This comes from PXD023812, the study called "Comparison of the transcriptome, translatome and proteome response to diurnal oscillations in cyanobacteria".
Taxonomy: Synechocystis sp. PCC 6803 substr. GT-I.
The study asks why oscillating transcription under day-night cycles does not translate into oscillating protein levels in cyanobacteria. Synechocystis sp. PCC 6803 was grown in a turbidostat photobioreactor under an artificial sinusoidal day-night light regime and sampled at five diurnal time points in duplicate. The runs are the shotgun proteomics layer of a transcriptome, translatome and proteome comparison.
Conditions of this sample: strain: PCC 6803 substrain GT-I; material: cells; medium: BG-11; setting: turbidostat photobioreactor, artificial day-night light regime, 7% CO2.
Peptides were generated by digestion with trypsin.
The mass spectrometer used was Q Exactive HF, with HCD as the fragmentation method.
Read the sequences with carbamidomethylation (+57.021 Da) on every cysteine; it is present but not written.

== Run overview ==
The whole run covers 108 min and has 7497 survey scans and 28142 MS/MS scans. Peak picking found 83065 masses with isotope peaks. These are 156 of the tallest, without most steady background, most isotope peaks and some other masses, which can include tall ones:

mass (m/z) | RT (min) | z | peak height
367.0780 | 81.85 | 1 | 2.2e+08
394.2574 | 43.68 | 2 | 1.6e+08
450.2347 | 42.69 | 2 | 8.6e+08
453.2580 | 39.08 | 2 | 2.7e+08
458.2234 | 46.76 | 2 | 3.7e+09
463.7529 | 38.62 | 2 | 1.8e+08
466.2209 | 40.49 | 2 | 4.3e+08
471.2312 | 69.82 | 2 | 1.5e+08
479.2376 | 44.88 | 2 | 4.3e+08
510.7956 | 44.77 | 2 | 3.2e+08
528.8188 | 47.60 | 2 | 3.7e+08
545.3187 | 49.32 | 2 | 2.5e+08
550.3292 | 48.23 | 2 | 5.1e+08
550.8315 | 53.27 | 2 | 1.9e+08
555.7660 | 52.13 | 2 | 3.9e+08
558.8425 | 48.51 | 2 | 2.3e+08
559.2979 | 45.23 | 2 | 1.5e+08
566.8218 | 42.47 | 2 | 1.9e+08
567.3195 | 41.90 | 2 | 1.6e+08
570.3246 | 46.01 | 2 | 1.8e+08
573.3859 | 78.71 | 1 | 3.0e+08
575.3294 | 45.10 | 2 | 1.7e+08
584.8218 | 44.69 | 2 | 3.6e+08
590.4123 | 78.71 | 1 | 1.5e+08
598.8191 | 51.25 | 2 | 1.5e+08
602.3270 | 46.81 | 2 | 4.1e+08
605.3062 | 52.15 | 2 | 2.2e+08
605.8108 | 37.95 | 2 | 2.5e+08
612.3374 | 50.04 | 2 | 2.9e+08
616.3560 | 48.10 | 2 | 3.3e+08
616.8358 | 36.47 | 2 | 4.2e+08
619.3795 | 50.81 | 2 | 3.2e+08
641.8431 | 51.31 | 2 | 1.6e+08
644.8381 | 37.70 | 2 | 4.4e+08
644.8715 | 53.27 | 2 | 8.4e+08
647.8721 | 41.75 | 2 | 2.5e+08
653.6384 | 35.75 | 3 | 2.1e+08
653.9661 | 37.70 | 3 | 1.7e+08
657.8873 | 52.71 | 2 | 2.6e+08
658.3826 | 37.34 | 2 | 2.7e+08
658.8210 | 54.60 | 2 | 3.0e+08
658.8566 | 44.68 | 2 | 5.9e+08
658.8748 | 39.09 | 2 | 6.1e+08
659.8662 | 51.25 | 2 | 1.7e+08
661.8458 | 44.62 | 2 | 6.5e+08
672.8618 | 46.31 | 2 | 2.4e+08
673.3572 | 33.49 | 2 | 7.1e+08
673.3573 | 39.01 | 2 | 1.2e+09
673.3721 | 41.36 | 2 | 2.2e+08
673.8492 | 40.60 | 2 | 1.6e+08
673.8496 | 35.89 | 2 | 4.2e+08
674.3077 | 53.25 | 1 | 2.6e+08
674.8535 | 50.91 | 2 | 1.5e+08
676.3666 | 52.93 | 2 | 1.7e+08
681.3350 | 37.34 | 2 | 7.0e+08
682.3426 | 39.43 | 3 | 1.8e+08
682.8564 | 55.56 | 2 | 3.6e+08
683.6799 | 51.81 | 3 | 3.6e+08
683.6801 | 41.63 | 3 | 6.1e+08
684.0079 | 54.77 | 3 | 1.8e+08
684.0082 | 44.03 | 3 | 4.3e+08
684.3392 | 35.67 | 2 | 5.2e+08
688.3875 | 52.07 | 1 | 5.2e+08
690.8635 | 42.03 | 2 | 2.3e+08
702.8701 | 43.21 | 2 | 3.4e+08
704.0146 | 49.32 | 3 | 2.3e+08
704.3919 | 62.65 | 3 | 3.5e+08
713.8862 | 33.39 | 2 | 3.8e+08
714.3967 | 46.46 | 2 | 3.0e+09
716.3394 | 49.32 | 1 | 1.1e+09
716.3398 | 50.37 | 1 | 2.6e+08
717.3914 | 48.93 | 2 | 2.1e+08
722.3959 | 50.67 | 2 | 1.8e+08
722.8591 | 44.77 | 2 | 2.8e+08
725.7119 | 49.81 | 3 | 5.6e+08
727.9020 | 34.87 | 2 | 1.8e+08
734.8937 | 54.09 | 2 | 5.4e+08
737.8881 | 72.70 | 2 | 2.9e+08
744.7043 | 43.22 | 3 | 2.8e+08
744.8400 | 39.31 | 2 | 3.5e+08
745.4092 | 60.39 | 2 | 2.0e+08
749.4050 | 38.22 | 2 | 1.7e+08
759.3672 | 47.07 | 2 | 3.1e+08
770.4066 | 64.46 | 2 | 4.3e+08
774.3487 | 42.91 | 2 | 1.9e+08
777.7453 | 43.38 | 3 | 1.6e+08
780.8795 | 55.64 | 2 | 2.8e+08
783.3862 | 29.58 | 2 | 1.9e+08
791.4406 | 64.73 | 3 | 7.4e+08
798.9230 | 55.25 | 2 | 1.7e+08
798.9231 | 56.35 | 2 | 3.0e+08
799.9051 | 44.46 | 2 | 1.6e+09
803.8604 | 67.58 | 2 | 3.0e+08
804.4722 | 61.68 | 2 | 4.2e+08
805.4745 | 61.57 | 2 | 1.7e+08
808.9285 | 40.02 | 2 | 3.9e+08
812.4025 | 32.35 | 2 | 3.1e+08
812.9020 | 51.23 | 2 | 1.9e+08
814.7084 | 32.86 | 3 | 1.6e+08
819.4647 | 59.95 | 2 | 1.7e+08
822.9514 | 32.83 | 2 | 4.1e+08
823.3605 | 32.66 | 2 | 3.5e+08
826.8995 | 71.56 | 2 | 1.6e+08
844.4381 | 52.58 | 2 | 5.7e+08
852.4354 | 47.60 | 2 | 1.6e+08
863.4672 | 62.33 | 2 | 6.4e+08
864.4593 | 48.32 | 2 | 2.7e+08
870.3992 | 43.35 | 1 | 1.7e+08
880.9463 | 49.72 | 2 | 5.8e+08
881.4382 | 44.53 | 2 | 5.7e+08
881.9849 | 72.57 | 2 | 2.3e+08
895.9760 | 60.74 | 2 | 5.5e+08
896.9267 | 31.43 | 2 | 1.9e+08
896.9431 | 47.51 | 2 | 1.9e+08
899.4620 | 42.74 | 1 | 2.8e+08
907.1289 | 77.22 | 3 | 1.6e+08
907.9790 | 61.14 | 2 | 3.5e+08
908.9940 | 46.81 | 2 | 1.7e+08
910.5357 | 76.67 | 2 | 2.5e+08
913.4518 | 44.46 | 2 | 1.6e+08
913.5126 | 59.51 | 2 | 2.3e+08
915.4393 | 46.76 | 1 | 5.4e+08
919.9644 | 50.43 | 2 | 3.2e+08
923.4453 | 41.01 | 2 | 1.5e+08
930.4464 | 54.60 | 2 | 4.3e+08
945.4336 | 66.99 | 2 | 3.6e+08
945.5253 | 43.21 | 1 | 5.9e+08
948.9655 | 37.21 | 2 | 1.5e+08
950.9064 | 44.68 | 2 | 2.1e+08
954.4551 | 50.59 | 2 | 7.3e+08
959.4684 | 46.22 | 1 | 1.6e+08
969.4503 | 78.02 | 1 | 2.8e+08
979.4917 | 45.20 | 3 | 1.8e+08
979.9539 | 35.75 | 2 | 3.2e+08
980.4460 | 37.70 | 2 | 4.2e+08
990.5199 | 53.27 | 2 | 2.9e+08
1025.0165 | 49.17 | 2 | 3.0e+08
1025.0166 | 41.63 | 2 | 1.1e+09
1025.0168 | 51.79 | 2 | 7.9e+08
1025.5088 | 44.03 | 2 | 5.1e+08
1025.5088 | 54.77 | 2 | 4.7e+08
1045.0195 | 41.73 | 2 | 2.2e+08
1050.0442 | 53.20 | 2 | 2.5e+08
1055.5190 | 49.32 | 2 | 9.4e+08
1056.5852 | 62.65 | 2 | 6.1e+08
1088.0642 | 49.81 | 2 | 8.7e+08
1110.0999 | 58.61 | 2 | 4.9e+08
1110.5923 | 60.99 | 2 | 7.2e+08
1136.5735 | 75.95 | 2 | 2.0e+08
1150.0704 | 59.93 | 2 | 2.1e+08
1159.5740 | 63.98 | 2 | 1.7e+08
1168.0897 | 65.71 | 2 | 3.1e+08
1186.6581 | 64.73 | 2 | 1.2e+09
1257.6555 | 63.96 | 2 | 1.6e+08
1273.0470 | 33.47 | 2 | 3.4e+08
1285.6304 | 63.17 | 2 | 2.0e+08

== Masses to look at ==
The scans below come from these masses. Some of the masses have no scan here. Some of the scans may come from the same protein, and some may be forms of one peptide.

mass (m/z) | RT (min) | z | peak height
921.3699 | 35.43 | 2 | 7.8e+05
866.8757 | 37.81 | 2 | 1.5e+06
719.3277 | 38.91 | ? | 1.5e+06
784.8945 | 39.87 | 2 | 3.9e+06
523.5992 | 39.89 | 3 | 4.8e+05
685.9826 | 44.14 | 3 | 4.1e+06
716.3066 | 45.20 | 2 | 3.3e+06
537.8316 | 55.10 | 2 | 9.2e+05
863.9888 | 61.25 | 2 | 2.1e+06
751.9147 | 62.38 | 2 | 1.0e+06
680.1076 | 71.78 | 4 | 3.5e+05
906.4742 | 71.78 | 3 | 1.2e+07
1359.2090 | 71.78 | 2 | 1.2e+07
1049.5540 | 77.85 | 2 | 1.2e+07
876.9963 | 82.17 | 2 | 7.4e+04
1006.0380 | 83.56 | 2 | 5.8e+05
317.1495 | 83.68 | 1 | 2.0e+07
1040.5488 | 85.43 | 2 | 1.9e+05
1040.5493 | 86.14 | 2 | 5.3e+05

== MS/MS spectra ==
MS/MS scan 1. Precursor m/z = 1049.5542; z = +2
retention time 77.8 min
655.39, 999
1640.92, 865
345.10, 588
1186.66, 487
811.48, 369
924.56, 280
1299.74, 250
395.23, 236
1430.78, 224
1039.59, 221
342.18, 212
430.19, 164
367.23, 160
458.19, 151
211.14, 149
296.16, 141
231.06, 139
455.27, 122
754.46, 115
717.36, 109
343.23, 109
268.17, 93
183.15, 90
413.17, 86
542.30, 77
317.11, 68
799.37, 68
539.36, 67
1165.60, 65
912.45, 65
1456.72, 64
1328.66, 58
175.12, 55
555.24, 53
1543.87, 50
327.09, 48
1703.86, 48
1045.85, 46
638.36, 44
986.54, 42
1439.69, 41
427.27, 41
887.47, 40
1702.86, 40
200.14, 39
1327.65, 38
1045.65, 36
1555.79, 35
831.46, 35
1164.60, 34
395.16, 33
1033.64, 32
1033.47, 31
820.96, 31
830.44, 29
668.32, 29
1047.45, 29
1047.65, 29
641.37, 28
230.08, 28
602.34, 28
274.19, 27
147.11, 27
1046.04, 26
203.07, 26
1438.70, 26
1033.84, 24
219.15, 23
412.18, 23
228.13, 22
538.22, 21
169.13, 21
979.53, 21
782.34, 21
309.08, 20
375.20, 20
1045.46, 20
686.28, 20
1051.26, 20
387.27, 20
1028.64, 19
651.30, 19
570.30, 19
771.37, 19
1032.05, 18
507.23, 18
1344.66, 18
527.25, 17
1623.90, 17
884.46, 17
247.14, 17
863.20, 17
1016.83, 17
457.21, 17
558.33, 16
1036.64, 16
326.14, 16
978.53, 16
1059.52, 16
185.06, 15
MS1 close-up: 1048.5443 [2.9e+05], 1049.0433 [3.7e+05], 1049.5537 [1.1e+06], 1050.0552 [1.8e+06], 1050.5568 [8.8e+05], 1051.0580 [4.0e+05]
First choice: DN[+0.9840]NIPIMIFDLGVPGNIVR
Estimated confidence: favoured
Lower-ranked matches: DNN[+0.9840]IPIMIFDLGVPGNIVR (outside chance)
Fragment matches under the best match: 175.12: y1 | 183.15: int IP-CO | 200.14: int NI-CO | 203.07: a2 | 211.14: int IP | 228.13: int NI | 230.08: int N[+0.9840]N | 231.06: b2 | 274.19: y2 | 317.11: a3 | 327.09: b3-H2O | 342.18: int PIM | 345.10: b3 | 367.23: int LGVP | 387.27: y3 | 430.19: a4 | 455.27: int IPIM | 458.19: b4 | 507.23: int MIFD | 527.25: a5 | 538.22: b5-NH3 | 555.24: b5 | 558.33: y5 | 602.34: int PIMIF | 638.36: y6-NH3 | 641.37: y12-H2O^2+ | 651.30: b6-NH3 | 655.39: y6 | 668.32: b6 | 717.36: int PIMIFD | 754.46: y7 | 771.37: a7 | 782.34: b7-NH3 | 799.37: b7 | 811.48: y8 | 820.96: y15^2+ | 884.46: a8 | 912.45: b8 | 924.56: y9 | 1039.59: y10 | 1059.52: b9 | 1186.66: y11 | 1299.74: y12 | 1344.66: b12 | 1430.78: y13 | 1543.87: y14 | 1623.90: y15-NH3 | 1640.92: y15

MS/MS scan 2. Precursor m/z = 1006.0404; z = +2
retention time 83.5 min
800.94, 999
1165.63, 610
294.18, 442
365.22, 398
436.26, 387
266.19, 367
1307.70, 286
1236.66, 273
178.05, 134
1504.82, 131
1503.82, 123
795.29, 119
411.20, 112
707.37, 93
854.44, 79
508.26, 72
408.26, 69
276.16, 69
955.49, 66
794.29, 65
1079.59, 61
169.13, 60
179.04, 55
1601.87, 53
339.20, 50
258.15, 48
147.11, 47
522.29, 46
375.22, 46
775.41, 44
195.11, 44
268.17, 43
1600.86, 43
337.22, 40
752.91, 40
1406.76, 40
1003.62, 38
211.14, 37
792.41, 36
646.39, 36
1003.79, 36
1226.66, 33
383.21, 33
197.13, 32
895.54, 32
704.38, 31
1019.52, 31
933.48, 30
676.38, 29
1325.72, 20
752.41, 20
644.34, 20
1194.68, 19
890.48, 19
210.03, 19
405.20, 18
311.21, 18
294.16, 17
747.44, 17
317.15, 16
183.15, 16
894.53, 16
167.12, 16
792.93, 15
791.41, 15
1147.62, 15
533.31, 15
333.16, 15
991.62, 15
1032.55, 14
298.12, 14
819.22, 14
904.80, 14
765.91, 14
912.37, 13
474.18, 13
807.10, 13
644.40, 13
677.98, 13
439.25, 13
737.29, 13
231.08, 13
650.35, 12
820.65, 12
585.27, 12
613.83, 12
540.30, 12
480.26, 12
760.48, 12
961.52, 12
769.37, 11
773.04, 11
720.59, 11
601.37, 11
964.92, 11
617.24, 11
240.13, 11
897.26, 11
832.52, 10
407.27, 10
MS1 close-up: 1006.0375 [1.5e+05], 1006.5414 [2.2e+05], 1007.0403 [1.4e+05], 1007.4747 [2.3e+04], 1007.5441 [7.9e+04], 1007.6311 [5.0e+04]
First choice: [-17.0265]-QWLPPVAAPLTFGQFVEK
Estimated confidence: secure
Fragment matches: 147.11: y1 | 167.12: int PP-CO | 169.13: int PV-CO | 183.15: int LP-CO | 195.11: int PP | 197.13: int PV | 211.14: int LP | 240.13: int AAP | 258.15: y2-H2O | 268.17: int PVA | 276.16: y2 | 294.18: int PPV | 298.12: b2 | 333.16: int FGQ | 339.20: int PVAA | 365.22: int PPVA | 375.22: y3 | 383.21: a3 | 407.27: int LPPV | 411.20: b3 | 436.26: int PPVAA | 480.26: a4 | 508.26: b4 | 522.29: y4 | 533.31: int PPVAAP | 644.34: int PLTFGQ | 650.35: y5 | 676.38: a6 | 704.38: b6 | 707.37: y6 | 752.41: y14^2+ | 775.41: b7 | 800.94: y15^2+ | 854.44: y7 | 955.49: y8 | 1147.62: y10-H2O | 1165.63: y10 | 1236.66: y11 | 1307.70: y12 | 1406.76: y13 | 1503.82: y14 | 1504.82: y14 M+1 | 1600.86: y15 | 1601.87: y15 M+1

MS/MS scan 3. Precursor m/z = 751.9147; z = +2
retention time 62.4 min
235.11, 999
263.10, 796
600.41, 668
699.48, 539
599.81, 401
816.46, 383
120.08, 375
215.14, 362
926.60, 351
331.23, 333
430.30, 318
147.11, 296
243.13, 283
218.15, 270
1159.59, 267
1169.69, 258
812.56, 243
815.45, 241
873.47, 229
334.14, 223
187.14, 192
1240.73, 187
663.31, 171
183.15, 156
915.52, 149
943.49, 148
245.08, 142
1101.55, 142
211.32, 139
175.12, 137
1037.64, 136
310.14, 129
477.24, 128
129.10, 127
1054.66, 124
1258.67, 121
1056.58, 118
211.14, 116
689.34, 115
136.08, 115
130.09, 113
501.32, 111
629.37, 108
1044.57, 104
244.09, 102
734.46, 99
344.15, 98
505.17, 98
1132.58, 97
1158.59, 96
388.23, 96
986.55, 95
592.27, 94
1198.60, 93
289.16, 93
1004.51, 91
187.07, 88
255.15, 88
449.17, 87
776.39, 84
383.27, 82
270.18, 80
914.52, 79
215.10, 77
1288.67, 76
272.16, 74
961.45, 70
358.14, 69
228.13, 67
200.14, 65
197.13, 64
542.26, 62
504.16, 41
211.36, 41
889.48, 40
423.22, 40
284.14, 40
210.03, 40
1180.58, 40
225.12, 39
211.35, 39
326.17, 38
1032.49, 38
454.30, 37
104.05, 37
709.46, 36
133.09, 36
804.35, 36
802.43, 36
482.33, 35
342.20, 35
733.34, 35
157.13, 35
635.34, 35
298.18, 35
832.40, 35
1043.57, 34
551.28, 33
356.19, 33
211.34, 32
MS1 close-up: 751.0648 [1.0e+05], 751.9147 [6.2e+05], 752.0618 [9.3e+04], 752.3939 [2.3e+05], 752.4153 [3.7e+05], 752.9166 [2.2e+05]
First choice: DFADQNLVGIVLAK
Estimated confidence: secure
Fragment matches: 120.08: imm F | 129.10: y1-H2O | 130.09: y1-NH3 | 147.11: y1 | 187.07: int AD | 200.14: y2-H2O | 218.15: y2 | 228.13: int NL | 235.11: a2 | 244.09: int DQ | 263.10: b2 | 270.18: int LVG | 331.23: y3 | 334.14: b3 | 356.19: int QNL | 358.14: int DQN | 383.27: int LVGI | 430.30: y4 | 449.17: b4 | 600.41: y6 | 699.48: y7 | 804.35: b7 | 812.56: y8 | 926.60: y9 | 1037.64: y10-NH3 | 1054.66: y10 | 1169.69: y11 | 1240.73: y12
Probable co-eluting peptide: ELVDEVWQIVNR (2+), giving 175.12: y1 | 243.13: b2 | 289.16: y2 | 342.20: b3 | 388.23: y3 | 501.32: y4 | 629.37: y5 | 815.45: y6 | 914.52: y7 | 1043.57: y8 | 1158.59: y9

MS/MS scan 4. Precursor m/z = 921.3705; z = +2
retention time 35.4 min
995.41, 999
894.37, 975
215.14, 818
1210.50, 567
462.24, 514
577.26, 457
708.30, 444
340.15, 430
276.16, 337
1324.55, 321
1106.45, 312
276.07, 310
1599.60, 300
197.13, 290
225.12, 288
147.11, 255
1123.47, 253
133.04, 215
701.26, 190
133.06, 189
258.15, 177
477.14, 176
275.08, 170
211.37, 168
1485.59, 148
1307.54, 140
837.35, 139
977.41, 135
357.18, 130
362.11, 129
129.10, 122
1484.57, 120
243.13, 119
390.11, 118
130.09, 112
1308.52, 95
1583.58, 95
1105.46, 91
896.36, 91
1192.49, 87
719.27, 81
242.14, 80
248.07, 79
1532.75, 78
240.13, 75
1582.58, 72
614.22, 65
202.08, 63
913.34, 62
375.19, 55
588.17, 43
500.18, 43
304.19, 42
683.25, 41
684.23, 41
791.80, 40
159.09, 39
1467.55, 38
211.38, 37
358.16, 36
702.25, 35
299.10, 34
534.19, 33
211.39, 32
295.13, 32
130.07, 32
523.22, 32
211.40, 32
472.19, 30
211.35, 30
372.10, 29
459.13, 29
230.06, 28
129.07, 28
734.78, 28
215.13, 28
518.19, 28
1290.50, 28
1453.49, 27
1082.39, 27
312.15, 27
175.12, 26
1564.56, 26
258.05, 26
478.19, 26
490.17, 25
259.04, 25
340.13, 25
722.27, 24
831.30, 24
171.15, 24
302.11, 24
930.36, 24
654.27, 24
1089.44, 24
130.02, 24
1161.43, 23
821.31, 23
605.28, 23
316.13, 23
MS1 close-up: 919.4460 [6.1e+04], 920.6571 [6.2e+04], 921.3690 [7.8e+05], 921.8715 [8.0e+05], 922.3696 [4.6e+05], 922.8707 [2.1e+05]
First choice: EIDCNSQTGEMDWEK
Estimated confidence: secure
Fragment matches: 129.10: y1-H2O | 130.09: y1-NH3 | 133.04: imm C(cam) | 147.11: y1 | 159.09: imm W | 202.08: int NS | 215.14: a2 | 225.12: b2-H2O | 243.13: b2 | 248.07: int DC-CO | 258.15: y2-H2O | 275.08: int CN | 276.07: int DC | 276.16: y2 | 302.11: int DW | 316.13: int WE | 340.15: b3-H2O | 358.16: b3 | 362.11: int CNS | 390.11: int DCN | 462.24: y3 | 477.14: int DCNS | 490.17: int CNSQ | 500.18: b4-H2O | 518.19: b4 | 577.26: y4 | 614.22: b5-H2O | 701.26: b6-H2O | 708.30: y5 | 719.27: b6 | 791.80: y13-NH3^2+ | 837.35: y6 | 894.37: y7 | 930.36: b8-H2O | 977.41: y8-H2O | 995.41: y8 | 1105.46: y9-H2O | 1106.45: y9-NH3 | 1123.47: y9 | 1192.49: y10-H2O | 1210.50: y10 | 1324.55: y11 | 1467.55: y12-NH3 | 1484.57: y12 | 1485.59: y12 M+1 | 1582.58: y13-NH3 | 1583.58: y13-NH3 M+1 | 1599.60: y13

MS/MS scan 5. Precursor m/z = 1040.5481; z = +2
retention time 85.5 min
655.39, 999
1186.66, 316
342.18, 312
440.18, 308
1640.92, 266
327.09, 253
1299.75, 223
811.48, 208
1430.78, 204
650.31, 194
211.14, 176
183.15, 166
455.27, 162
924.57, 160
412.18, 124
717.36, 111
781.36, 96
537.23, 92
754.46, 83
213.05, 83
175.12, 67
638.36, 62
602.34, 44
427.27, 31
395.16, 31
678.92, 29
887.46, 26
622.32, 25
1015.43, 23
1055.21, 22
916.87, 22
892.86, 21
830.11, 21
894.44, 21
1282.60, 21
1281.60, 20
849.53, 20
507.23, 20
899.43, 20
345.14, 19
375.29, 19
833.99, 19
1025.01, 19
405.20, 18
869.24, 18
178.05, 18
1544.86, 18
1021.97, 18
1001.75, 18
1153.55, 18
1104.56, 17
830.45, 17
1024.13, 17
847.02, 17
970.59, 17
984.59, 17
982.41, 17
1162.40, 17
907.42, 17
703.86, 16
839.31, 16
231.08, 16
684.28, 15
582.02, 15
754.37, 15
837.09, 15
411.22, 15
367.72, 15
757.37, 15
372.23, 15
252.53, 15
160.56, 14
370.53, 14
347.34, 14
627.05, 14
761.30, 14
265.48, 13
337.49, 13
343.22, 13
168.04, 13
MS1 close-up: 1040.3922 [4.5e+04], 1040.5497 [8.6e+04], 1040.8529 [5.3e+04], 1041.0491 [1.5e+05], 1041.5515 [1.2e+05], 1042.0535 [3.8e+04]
First choice: DN[-17.0265]NIPIMIFDLGVPGNIVR
Estimated confidence: uncertain
Lower-ranked matches: DNN[-17.0265]IPIMIFDLGVPGNIVR (outside chance)
Fragment matches under the best match: 175.12: y1 | 183.15: int IP-CO | 211.14: int IP | 213.05: b2 | 327.09: b3 | 342.18: int PIM | 412.18: a4 | 440.18: b4 | 455.27: int IPIM | 507.23: int MIFD | 537.23: b5 | 602.34: int PIMIF | 622.32: a6 | 638.36: y6-NH3 | 650.31: b6 | 655.39: y6 | 717.36: int PIMIFD | 754.46: y7 | 781.36: b7 | 811.48: y8 | 894.44: b8 | 924.57: y9 | 1186.66: y11 | 1299.75: y12 | 1430.78: y13 | 1640.92: y15

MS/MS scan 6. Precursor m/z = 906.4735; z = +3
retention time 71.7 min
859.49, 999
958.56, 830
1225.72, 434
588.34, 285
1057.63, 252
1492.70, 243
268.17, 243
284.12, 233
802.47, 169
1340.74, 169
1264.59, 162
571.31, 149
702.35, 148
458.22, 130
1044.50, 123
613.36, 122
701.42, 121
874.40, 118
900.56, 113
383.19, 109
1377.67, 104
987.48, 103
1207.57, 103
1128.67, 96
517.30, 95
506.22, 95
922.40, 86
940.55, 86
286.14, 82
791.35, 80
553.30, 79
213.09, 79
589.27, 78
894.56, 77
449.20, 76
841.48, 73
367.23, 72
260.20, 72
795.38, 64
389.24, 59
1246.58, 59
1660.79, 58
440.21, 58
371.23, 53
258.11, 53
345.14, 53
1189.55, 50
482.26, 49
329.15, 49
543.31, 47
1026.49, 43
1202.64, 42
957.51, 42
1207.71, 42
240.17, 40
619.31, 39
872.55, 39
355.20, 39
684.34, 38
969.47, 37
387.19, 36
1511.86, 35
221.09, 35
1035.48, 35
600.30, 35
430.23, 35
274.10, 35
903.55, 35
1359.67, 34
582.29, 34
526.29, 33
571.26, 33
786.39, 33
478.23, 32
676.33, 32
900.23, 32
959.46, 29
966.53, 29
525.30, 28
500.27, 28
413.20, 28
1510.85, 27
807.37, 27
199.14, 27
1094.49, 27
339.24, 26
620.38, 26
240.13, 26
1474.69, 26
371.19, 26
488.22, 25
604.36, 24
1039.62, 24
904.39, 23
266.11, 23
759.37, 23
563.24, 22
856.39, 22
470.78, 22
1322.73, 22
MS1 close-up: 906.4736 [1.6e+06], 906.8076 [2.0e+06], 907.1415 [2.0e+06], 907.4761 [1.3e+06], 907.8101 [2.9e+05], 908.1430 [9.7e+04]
First choice: LSGEALMGDLGYGIDPAVVGTIAQEIK
Estimated confidence: secure
Fragment matches: 199.14: int VV | 213.09: int DP | 221.09: int GY | 240.13: b3-H2O | 258.11: int QE | 260.20: y2 | 268.17: int PAV | 274.10: int SGE | 284.12: int DPA | 286.14: int GDL | 329.15: int AQE | 345.14: int SGEA | 367.23: int PAVV | 371.19: int QEI | 371.23: y3-H2O | 383.19: int GIDP | 387.19: b4 | 389.24: y3 | 430.23: a5 | 440.21: b5-H2O | 449.20: int DLGY | 458.22: b5 | 470.78: y9-H2O^2+ | 500.27: y4-NH3 | 517.30: y4 | 525.30: int PAVVGT | 543.31: a6 | 553.30: b6-H2O | 571.31: b6 | 588.34: y5 | 604.36: y12-H2O^2+ | 613.36: y12^2+ | 684.34: b7-H2O | 701.42: y6 | 702.35: b7 | 759.37: b8 | 802.47: y7 | 841.48: y8-H2O | 856.39: b9-H2O | 859.49: y8 | 874.40: b9 | 940.55: y9-H2O | 958.56: y9 | 969.47: b10-H2O | 987.48: b10 | 1026.49: b11-H2O | 1039.62: y10-H2O | 1044.50: b11 | 1057.63: y10 | 1128.67: y11 | 1189.55: b12-H2O | 1207.57: b12 | 1207.71: y12-H2O | 1225.72: y12 | 1246.58: b13-H2O | 1264.59: b13 | 1322.73: y13-H2O | 1340.74: y13 | 1359.67: b14-H2O | 1377.67: b14 | 1474.69: b15-H2O | 1492.70: b15 | 1510.85: y15 | 1511.86: y15 M+1 | 1660.79: b17

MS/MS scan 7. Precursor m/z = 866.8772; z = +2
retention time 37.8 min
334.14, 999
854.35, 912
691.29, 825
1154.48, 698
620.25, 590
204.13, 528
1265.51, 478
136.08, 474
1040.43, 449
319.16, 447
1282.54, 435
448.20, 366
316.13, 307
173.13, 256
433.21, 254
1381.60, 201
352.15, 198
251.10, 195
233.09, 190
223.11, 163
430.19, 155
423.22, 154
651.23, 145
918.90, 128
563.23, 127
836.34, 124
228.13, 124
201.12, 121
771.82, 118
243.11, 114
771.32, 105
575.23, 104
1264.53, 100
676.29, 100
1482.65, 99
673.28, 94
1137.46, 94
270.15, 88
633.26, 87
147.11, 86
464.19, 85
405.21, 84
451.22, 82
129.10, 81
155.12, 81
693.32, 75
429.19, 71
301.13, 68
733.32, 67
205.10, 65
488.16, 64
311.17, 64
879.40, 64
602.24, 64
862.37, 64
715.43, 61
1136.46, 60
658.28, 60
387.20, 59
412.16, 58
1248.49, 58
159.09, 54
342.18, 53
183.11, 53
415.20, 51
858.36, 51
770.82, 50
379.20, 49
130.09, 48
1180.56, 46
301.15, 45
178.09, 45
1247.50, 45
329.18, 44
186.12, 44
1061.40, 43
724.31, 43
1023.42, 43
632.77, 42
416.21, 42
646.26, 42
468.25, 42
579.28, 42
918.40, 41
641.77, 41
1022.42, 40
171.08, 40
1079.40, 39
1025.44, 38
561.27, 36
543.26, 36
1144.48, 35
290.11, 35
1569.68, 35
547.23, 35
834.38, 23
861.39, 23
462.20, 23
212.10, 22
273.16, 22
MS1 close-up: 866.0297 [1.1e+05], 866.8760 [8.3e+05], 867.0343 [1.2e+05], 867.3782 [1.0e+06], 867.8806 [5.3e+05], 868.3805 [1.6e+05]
First choice: YSTVQNWYAGDEN[+0.9840]GK
Estimated confidence: secure
Fragment matches: 129.10: y1-H2O | 130.09: y1-NH3 | 136.08: imm Y | 147.11: y1 | 159.09: imm W | 173.13: int TV-CO | 183.11: int TV-H2O | 186.12: y2-H2O | 201.12: int TV | 204.13: y2 | 223.11: a2 | 228.13: int VQ | 233.09: b2-H2O | 243.11: int QN | 251.10: b2 | 301.13: int NW | 301.15: y3-H2O | 311.17: int TVQ-H2O | 319.16: y3 | 329.18: int TVQ | 334.14: b3-H2O | 342.18: int VQN | 352.15: b3 | 416.21: int STVQ | 423.22: a4 | 429.19: int QNW | 430.19: y4-H2O | 433.21: b4-H2O | 448.20: y4 | 451.22: b4 | 464.19: int NWY | 561.27: b5-H2O | 563.23: y5 | 579.28: b5 | 602.24: y6-H2O | 620.25: y6 | 632.77: y11-H2O^2+ | 641.77: y11^2+ | 673.28: y7-H2O | 676.29: b6-NH3 | 691.29: y7 | 693.32: b6 | 836.34: y8-H2O | 854.35: y8 | 858.36: p-NH3^2+ | 861.39: b7-H2O | 862.37: b7-NH3 | 879.40: b7 | 1022.42: y9-H2O | 1023.42: y9-H2O M+1 | 1025.44: b8-NH3 | 1040.43: y9 | 1136.46: y10-H2O | 1137.46: y10-NH3 | 1154.48: y10 | 1264.53: y11-H2O | 1265.51: y11-NH3 | 1282.54: y11 | 1381.60: y12 | 1482.65: y13 | 1569.68: y14

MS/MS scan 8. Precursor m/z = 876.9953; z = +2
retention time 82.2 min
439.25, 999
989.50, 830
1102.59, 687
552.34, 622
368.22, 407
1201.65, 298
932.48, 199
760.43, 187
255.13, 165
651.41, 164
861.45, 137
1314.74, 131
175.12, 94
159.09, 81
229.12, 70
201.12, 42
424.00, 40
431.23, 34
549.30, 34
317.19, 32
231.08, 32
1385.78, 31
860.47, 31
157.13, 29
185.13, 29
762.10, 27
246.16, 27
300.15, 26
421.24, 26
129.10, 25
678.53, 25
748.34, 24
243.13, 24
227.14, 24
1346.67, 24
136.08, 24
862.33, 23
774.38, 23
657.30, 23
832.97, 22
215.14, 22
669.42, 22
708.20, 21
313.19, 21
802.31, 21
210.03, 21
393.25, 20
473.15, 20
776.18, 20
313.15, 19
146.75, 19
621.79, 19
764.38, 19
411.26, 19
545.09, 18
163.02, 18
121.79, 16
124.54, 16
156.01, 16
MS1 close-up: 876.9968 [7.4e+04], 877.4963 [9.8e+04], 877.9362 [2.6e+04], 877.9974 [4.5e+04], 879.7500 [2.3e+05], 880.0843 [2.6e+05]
First choice: [+26.0157]-IDLALVLGGDGTTLAAAR
Estimated confidence: probable
Fragment matches: 157.13: int LA-CO | 175.12: y1 | 185.13: int LA | 201.12: int DL-CO | 215.14: int TL | 227.14: a2 | 229.12: int DL | 246.16: y2 | 255.13: b2 | 300.15: int DLA | 317.19: y3 | 368.22: b3 | 411.26: a4 | 421.24: b4-H2O | 439.25: b4 | 552.34: b5 | 651.41: b6 | 760.43: y8 | 932.48: y10 | 989.50: y11 | 1102.59: y12 | 1201.65: y13 | 1314.74: y14 | 1385.78: y15

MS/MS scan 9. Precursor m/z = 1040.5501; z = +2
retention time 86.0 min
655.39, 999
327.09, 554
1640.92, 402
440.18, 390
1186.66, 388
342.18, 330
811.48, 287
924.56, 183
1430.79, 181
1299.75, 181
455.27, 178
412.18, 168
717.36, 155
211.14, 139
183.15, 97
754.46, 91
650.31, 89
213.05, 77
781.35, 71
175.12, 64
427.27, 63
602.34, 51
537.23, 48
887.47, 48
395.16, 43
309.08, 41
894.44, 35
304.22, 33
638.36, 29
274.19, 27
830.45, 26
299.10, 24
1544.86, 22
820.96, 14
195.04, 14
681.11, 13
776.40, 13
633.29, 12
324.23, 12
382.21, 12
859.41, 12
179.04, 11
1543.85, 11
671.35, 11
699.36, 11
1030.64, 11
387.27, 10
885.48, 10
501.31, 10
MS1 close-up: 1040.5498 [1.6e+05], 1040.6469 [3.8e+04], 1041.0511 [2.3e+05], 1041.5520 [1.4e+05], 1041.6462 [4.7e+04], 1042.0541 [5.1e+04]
First choice: DN[-17.0265]NIPIMIFDLGVPGNIVR
Estimated confidence: favoured
Lower-ranked matches: DNN[-17.0265]IPIMIFDLGVPGNIVR (outside chance)
Fragment matches under the best match: 175.12: y1 | 183.15: int IP-CO | 195.04: b2-H2O | 211.14: int IP | 213.05: b2 | 274.19: y2 | 299.10: a3 | 309.08: b3-H2O | 324.23: int IPI | 327.09: b3 | 342.18: int PIM | 382.21: int PGNI | 387.27: y3 | 412.18: a4 | 440.18: b4 | 455.27: int IPIM | 501.31: y4 | 537.23: b5 | 602.34: int PIMIF | 633.29: b6-NH3 | 638.36: y6-NH3 | 650.31: b6 | 655.39: y6 | 717.36: int PIMIFD | 754.46: y7 | 781.35: b7 | 811.48: y8 | 820.96: y15^2+ | 894.44: b8 | 924.56: y9 | 1186.66: y11 | 1299.75: y12 | 1430.79: y13 | 1640.92: y15

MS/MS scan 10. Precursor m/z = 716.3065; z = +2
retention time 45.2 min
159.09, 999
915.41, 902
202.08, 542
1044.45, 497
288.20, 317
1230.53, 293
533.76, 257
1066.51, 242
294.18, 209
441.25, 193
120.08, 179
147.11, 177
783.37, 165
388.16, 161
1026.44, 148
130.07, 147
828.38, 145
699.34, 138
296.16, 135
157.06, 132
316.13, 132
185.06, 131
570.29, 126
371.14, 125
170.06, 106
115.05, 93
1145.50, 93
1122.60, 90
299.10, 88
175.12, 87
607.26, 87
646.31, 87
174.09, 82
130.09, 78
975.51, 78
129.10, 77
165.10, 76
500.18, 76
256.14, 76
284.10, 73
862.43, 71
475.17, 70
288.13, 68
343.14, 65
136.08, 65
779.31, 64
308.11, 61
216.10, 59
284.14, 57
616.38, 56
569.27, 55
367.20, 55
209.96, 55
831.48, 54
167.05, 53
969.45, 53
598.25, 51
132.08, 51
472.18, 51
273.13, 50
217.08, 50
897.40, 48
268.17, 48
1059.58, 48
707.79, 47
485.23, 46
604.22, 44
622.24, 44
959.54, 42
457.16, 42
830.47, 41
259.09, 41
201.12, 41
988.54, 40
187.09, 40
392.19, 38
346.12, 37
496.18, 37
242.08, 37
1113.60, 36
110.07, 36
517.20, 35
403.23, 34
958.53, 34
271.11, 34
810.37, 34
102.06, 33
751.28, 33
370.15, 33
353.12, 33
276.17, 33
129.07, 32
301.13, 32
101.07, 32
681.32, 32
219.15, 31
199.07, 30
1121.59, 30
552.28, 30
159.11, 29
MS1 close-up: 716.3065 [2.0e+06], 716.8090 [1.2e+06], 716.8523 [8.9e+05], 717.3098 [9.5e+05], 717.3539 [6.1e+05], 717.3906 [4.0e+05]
First choice: SNWESEEEFFK
Estimated confidence: secure
Fragment matches: 102.06: imm E | 120.08: imm F | 129.10: y1-H2O | 130.09: y1-NH3 | 147.11: y1 | 159.09: imm W | 174.09: a2 | 185.06: b2-NH3 | 199.07: int ES-H2O | 202.08: b2 | 217.08: int ES | 259.09: int EE | 273.13: int NW-CO | 276.17: y2-H2O | 288.13: int WE-CO | 294.18: y2 | 301.13: int NW | 316.13: int WE | 346.12: int ESE | 370.15: b3-H2O | 371.14: b3-NH3 | 388.16: b3 | 441.25: y3 | 475.17: int ESEE | 500.18: b4-NH3 | 517.20: b4 | 552.28: y4-H2O | 570.29: y4 | 607.26: y9-NH3^2+ | 681.32: y5-H2O | 699.34: y5 | 707.79: p-NH3^2+ | 810.37: y6-H2O | 828.38: y6 | 897.40: y7-H2O | 915.41: y7 | 1026.44: y8-H2O | 1044.45: y8 | 1230.53: y9

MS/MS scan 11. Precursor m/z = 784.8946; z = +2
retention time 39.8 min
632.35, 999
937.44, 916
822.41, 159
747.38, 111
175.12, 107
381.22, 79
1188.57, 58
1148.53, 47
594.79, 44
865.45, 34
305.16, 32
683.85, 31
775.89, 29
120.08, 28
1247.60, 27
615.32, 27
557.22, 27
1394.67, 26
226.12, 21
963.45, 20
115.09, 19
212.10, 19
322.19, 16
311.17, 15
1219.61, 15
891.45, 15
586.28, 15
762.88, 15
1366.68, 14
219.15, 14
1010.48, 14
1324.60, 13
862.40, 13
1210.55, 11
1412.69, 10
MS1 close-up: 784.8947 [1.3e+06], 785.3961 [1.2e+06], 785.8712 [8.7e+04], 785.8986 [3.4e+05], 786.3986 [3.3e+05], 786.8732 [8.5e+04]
First choice: [-17.0265]-QLRPQTDDPNVFR
Estimated confidence: secure
Fragment matches: 120.08: imm F | 175.12: y1 | 212.10: int PN | 226.12: int PQ | 305.16: y2-NH3 | 311.17: int PNV | 322.19: y2 | 381.22: b3 | 557.22: int PQTDD | 586.28: y10-NH3^2+ | 594.79: y10^2+ | 615.32: y5-NH3 | 632.35: y5 | 747.38: y6 | 775.89: p-H2O^2+ | 822.41: b7 | 862.40: y7 | 937.44: b8 | 963.45: y8 | 1148.53: b10 | 1188.57: y10 | 1219.61: a11 | 1247.60: b11 | 1366.68: a12 | 1394.67: b12

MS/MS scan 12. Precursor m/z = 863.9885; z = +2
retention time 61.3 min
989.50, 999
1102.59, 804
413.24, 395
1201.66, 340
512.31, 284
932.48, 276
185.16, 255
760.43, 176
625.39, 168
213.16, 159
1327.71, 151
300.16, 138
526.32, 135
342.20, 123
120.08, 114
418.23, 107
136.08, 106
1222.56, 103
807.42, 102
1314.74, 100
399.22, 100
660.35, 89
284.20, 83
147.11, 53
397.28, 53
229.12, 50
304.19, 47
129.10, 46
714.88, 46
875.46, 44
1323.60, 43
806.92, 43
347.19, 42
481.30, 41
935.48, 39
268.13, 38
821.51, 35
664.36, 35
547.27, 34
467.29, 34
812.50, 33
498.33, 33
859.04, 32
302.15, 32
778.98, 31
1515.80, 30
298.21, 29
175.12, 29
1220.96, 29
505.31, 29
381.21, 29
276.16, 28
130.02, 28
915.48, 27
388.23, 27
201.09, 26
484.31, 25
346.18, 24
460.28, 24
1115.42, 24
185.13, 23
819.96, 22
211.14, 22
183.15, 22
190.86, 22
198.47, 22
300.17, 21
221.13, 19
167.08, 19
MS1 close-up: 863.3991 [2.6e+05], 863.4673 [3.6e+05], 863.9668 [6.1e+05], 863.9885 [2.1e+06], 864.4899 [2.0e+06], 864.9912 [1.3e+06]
Against scan 8, this peptide measures about 26.01 Da lighter. The peaks in common include that scan's y1, y8, y10, y11, y12, y13 and y14. Shifted by that mass: that scan's b2 to 229.12, b3 to 342.20, b4 to 413.24, b5 to 526.32, b6 to 625.39.
First choice: IDLALVLGGDGTTLAAAR
Estimated confidence: secure
Fragment matches: 175.12: y1 | 185.13: int LA | 185.16: int LV-CO | 213.16: int LV | 229.12: b2 | 284.20: int ALV | 298.21: int LAL | 300.16: int DLA | 342.20: b3 | 388.23: y4 | 397.28: int LALV | 413.24: b4 | 498.33: a5 | 526.32: b5 | 625.39: b6 | 760.43: y8 | 875.46: y9 | 932.48: y10 | 989.50: y11 | 1102.59: y12 | 1201.66: y13 | 1314.74: y14

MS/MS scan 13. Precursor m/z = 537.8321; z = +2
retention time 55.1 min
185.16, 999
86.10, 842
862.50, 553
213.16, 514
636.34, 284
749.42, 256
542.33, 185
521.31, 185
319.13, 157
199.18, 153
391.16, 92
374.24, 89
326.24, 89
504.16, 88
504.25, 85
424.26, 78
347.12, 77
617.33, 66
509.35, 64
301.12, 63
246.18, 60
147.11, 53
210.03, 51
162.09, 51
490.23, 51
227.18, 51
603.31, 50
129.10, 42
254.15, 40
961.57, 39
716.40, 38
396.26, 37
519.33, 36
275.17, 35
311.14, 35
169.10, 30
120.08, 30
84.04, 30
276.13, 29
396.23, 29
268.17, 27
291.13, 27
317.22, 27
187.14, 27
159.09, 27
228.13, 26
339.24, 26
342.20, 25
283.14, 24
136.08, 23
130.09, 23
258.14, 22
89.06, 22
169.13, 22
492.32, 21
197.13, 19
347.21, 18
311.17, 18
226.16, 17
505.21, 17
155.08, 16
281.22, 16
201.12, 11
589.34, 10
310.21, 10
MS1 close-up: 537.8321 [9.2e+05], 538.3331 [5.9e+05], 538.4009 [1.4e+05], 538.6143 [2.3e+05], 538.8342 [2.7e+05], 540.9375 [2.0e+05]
First choice: LVLIDFGAVK
Estimated confidence: secure
Fragment matches: 86.10: imm L/I | 120.08: imm F | 129.10: y1-H2O | 130.09: y1-NH3 | 147.11: y1 | 185.16: a2 | 199.18: int LI-CO | 213.16: b2 | 227.18: int LI | 228.13: int GAV | 246.18: y2 | 276.13: int FGA | 317.22: y3 | 326.24: b3 | 342.20: int LID | 374.24: y4 | 391.16: int DFGA | 521.31: y5 | 636.34: y6 | 749.42: y7 | 862.50: y8 | 961.57: y9

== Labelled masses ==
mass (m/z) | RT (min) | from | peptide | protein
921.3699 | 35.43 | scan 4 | EIDCNSQTGEMDWEK | spkB
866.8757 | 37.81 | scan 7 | YSTVQNWYAGDEN[+0.9840]GK | slr0074
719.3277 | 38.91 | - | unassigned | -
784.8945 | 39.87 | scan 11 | [-17.0265]-QLRPQTDDPNVFR | spkB
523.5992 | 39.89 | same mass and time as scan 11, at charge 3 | [-17.0265]-QLRPQTDDPNVFR | spkB
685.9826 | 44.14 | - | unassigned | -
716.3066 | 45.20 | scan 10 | SNWESEEEFFK | Uncharacterized protein (Q6ZEK2)
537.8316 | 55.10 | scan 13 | LVLIDFGAVK | spkB
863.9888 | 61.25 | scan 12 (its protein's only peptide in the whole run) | IDLALVLGGDGTTLAAAR | nadK1 (rests on one peptide)
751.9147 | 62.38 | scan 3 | DFADQNLVGIVLAK | spkB
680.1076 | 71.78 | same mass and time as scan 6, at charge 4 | LSGEALMGDLGYGIDPAVVGTIAQEIK | pyrH
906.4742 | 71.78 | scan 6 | LSGEALMGDLGYGIDPAVVGTIAQEIK | pyrH
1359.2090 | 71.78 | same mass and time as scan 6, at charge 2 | LSGEALMGDLGYGIDPAVVGTIAQEIK | pyrH
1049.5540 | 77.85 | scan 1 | DN[+0.9840]NIPIMIFDLGVPGNIVR (site uncertain) | pyrH
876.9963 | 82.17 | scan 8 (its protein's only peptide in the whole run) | [+26.0157]-IDLALVLGGDGTTLAAAR | nadK1 (rests on one peptide)
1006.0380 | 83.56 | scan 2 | [-17.0265]-QWLPPVAAPLTFGQFVEK | rsmE
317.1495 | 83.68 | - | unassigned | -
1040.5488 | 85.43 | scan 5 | DN[-17.0265]NIPIMIFDLGVPGNIVR (uncertain) | pyrH, if the peptide is right
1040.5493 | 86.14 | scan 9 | DN[-17.0265]NIPIMIFDLGVPGNIVR (uncertain) | pyrH, if the peptide is right

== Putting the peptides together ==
- Scans 1 and 6: 2 peptides of Uridylate kinase (pyrH, P74457). These scans cover residues 30-56 and 224-242 of its 260 residues. Scans 5 and 9 may belong here too.
- Scans 3, 4, 11 and 13: 4 peptides of Serine/threonine-protein kinase B (spkB, P74297). These scans cover residues 66-78, 178-187, 248-262 and 450-463 of its 574 residues.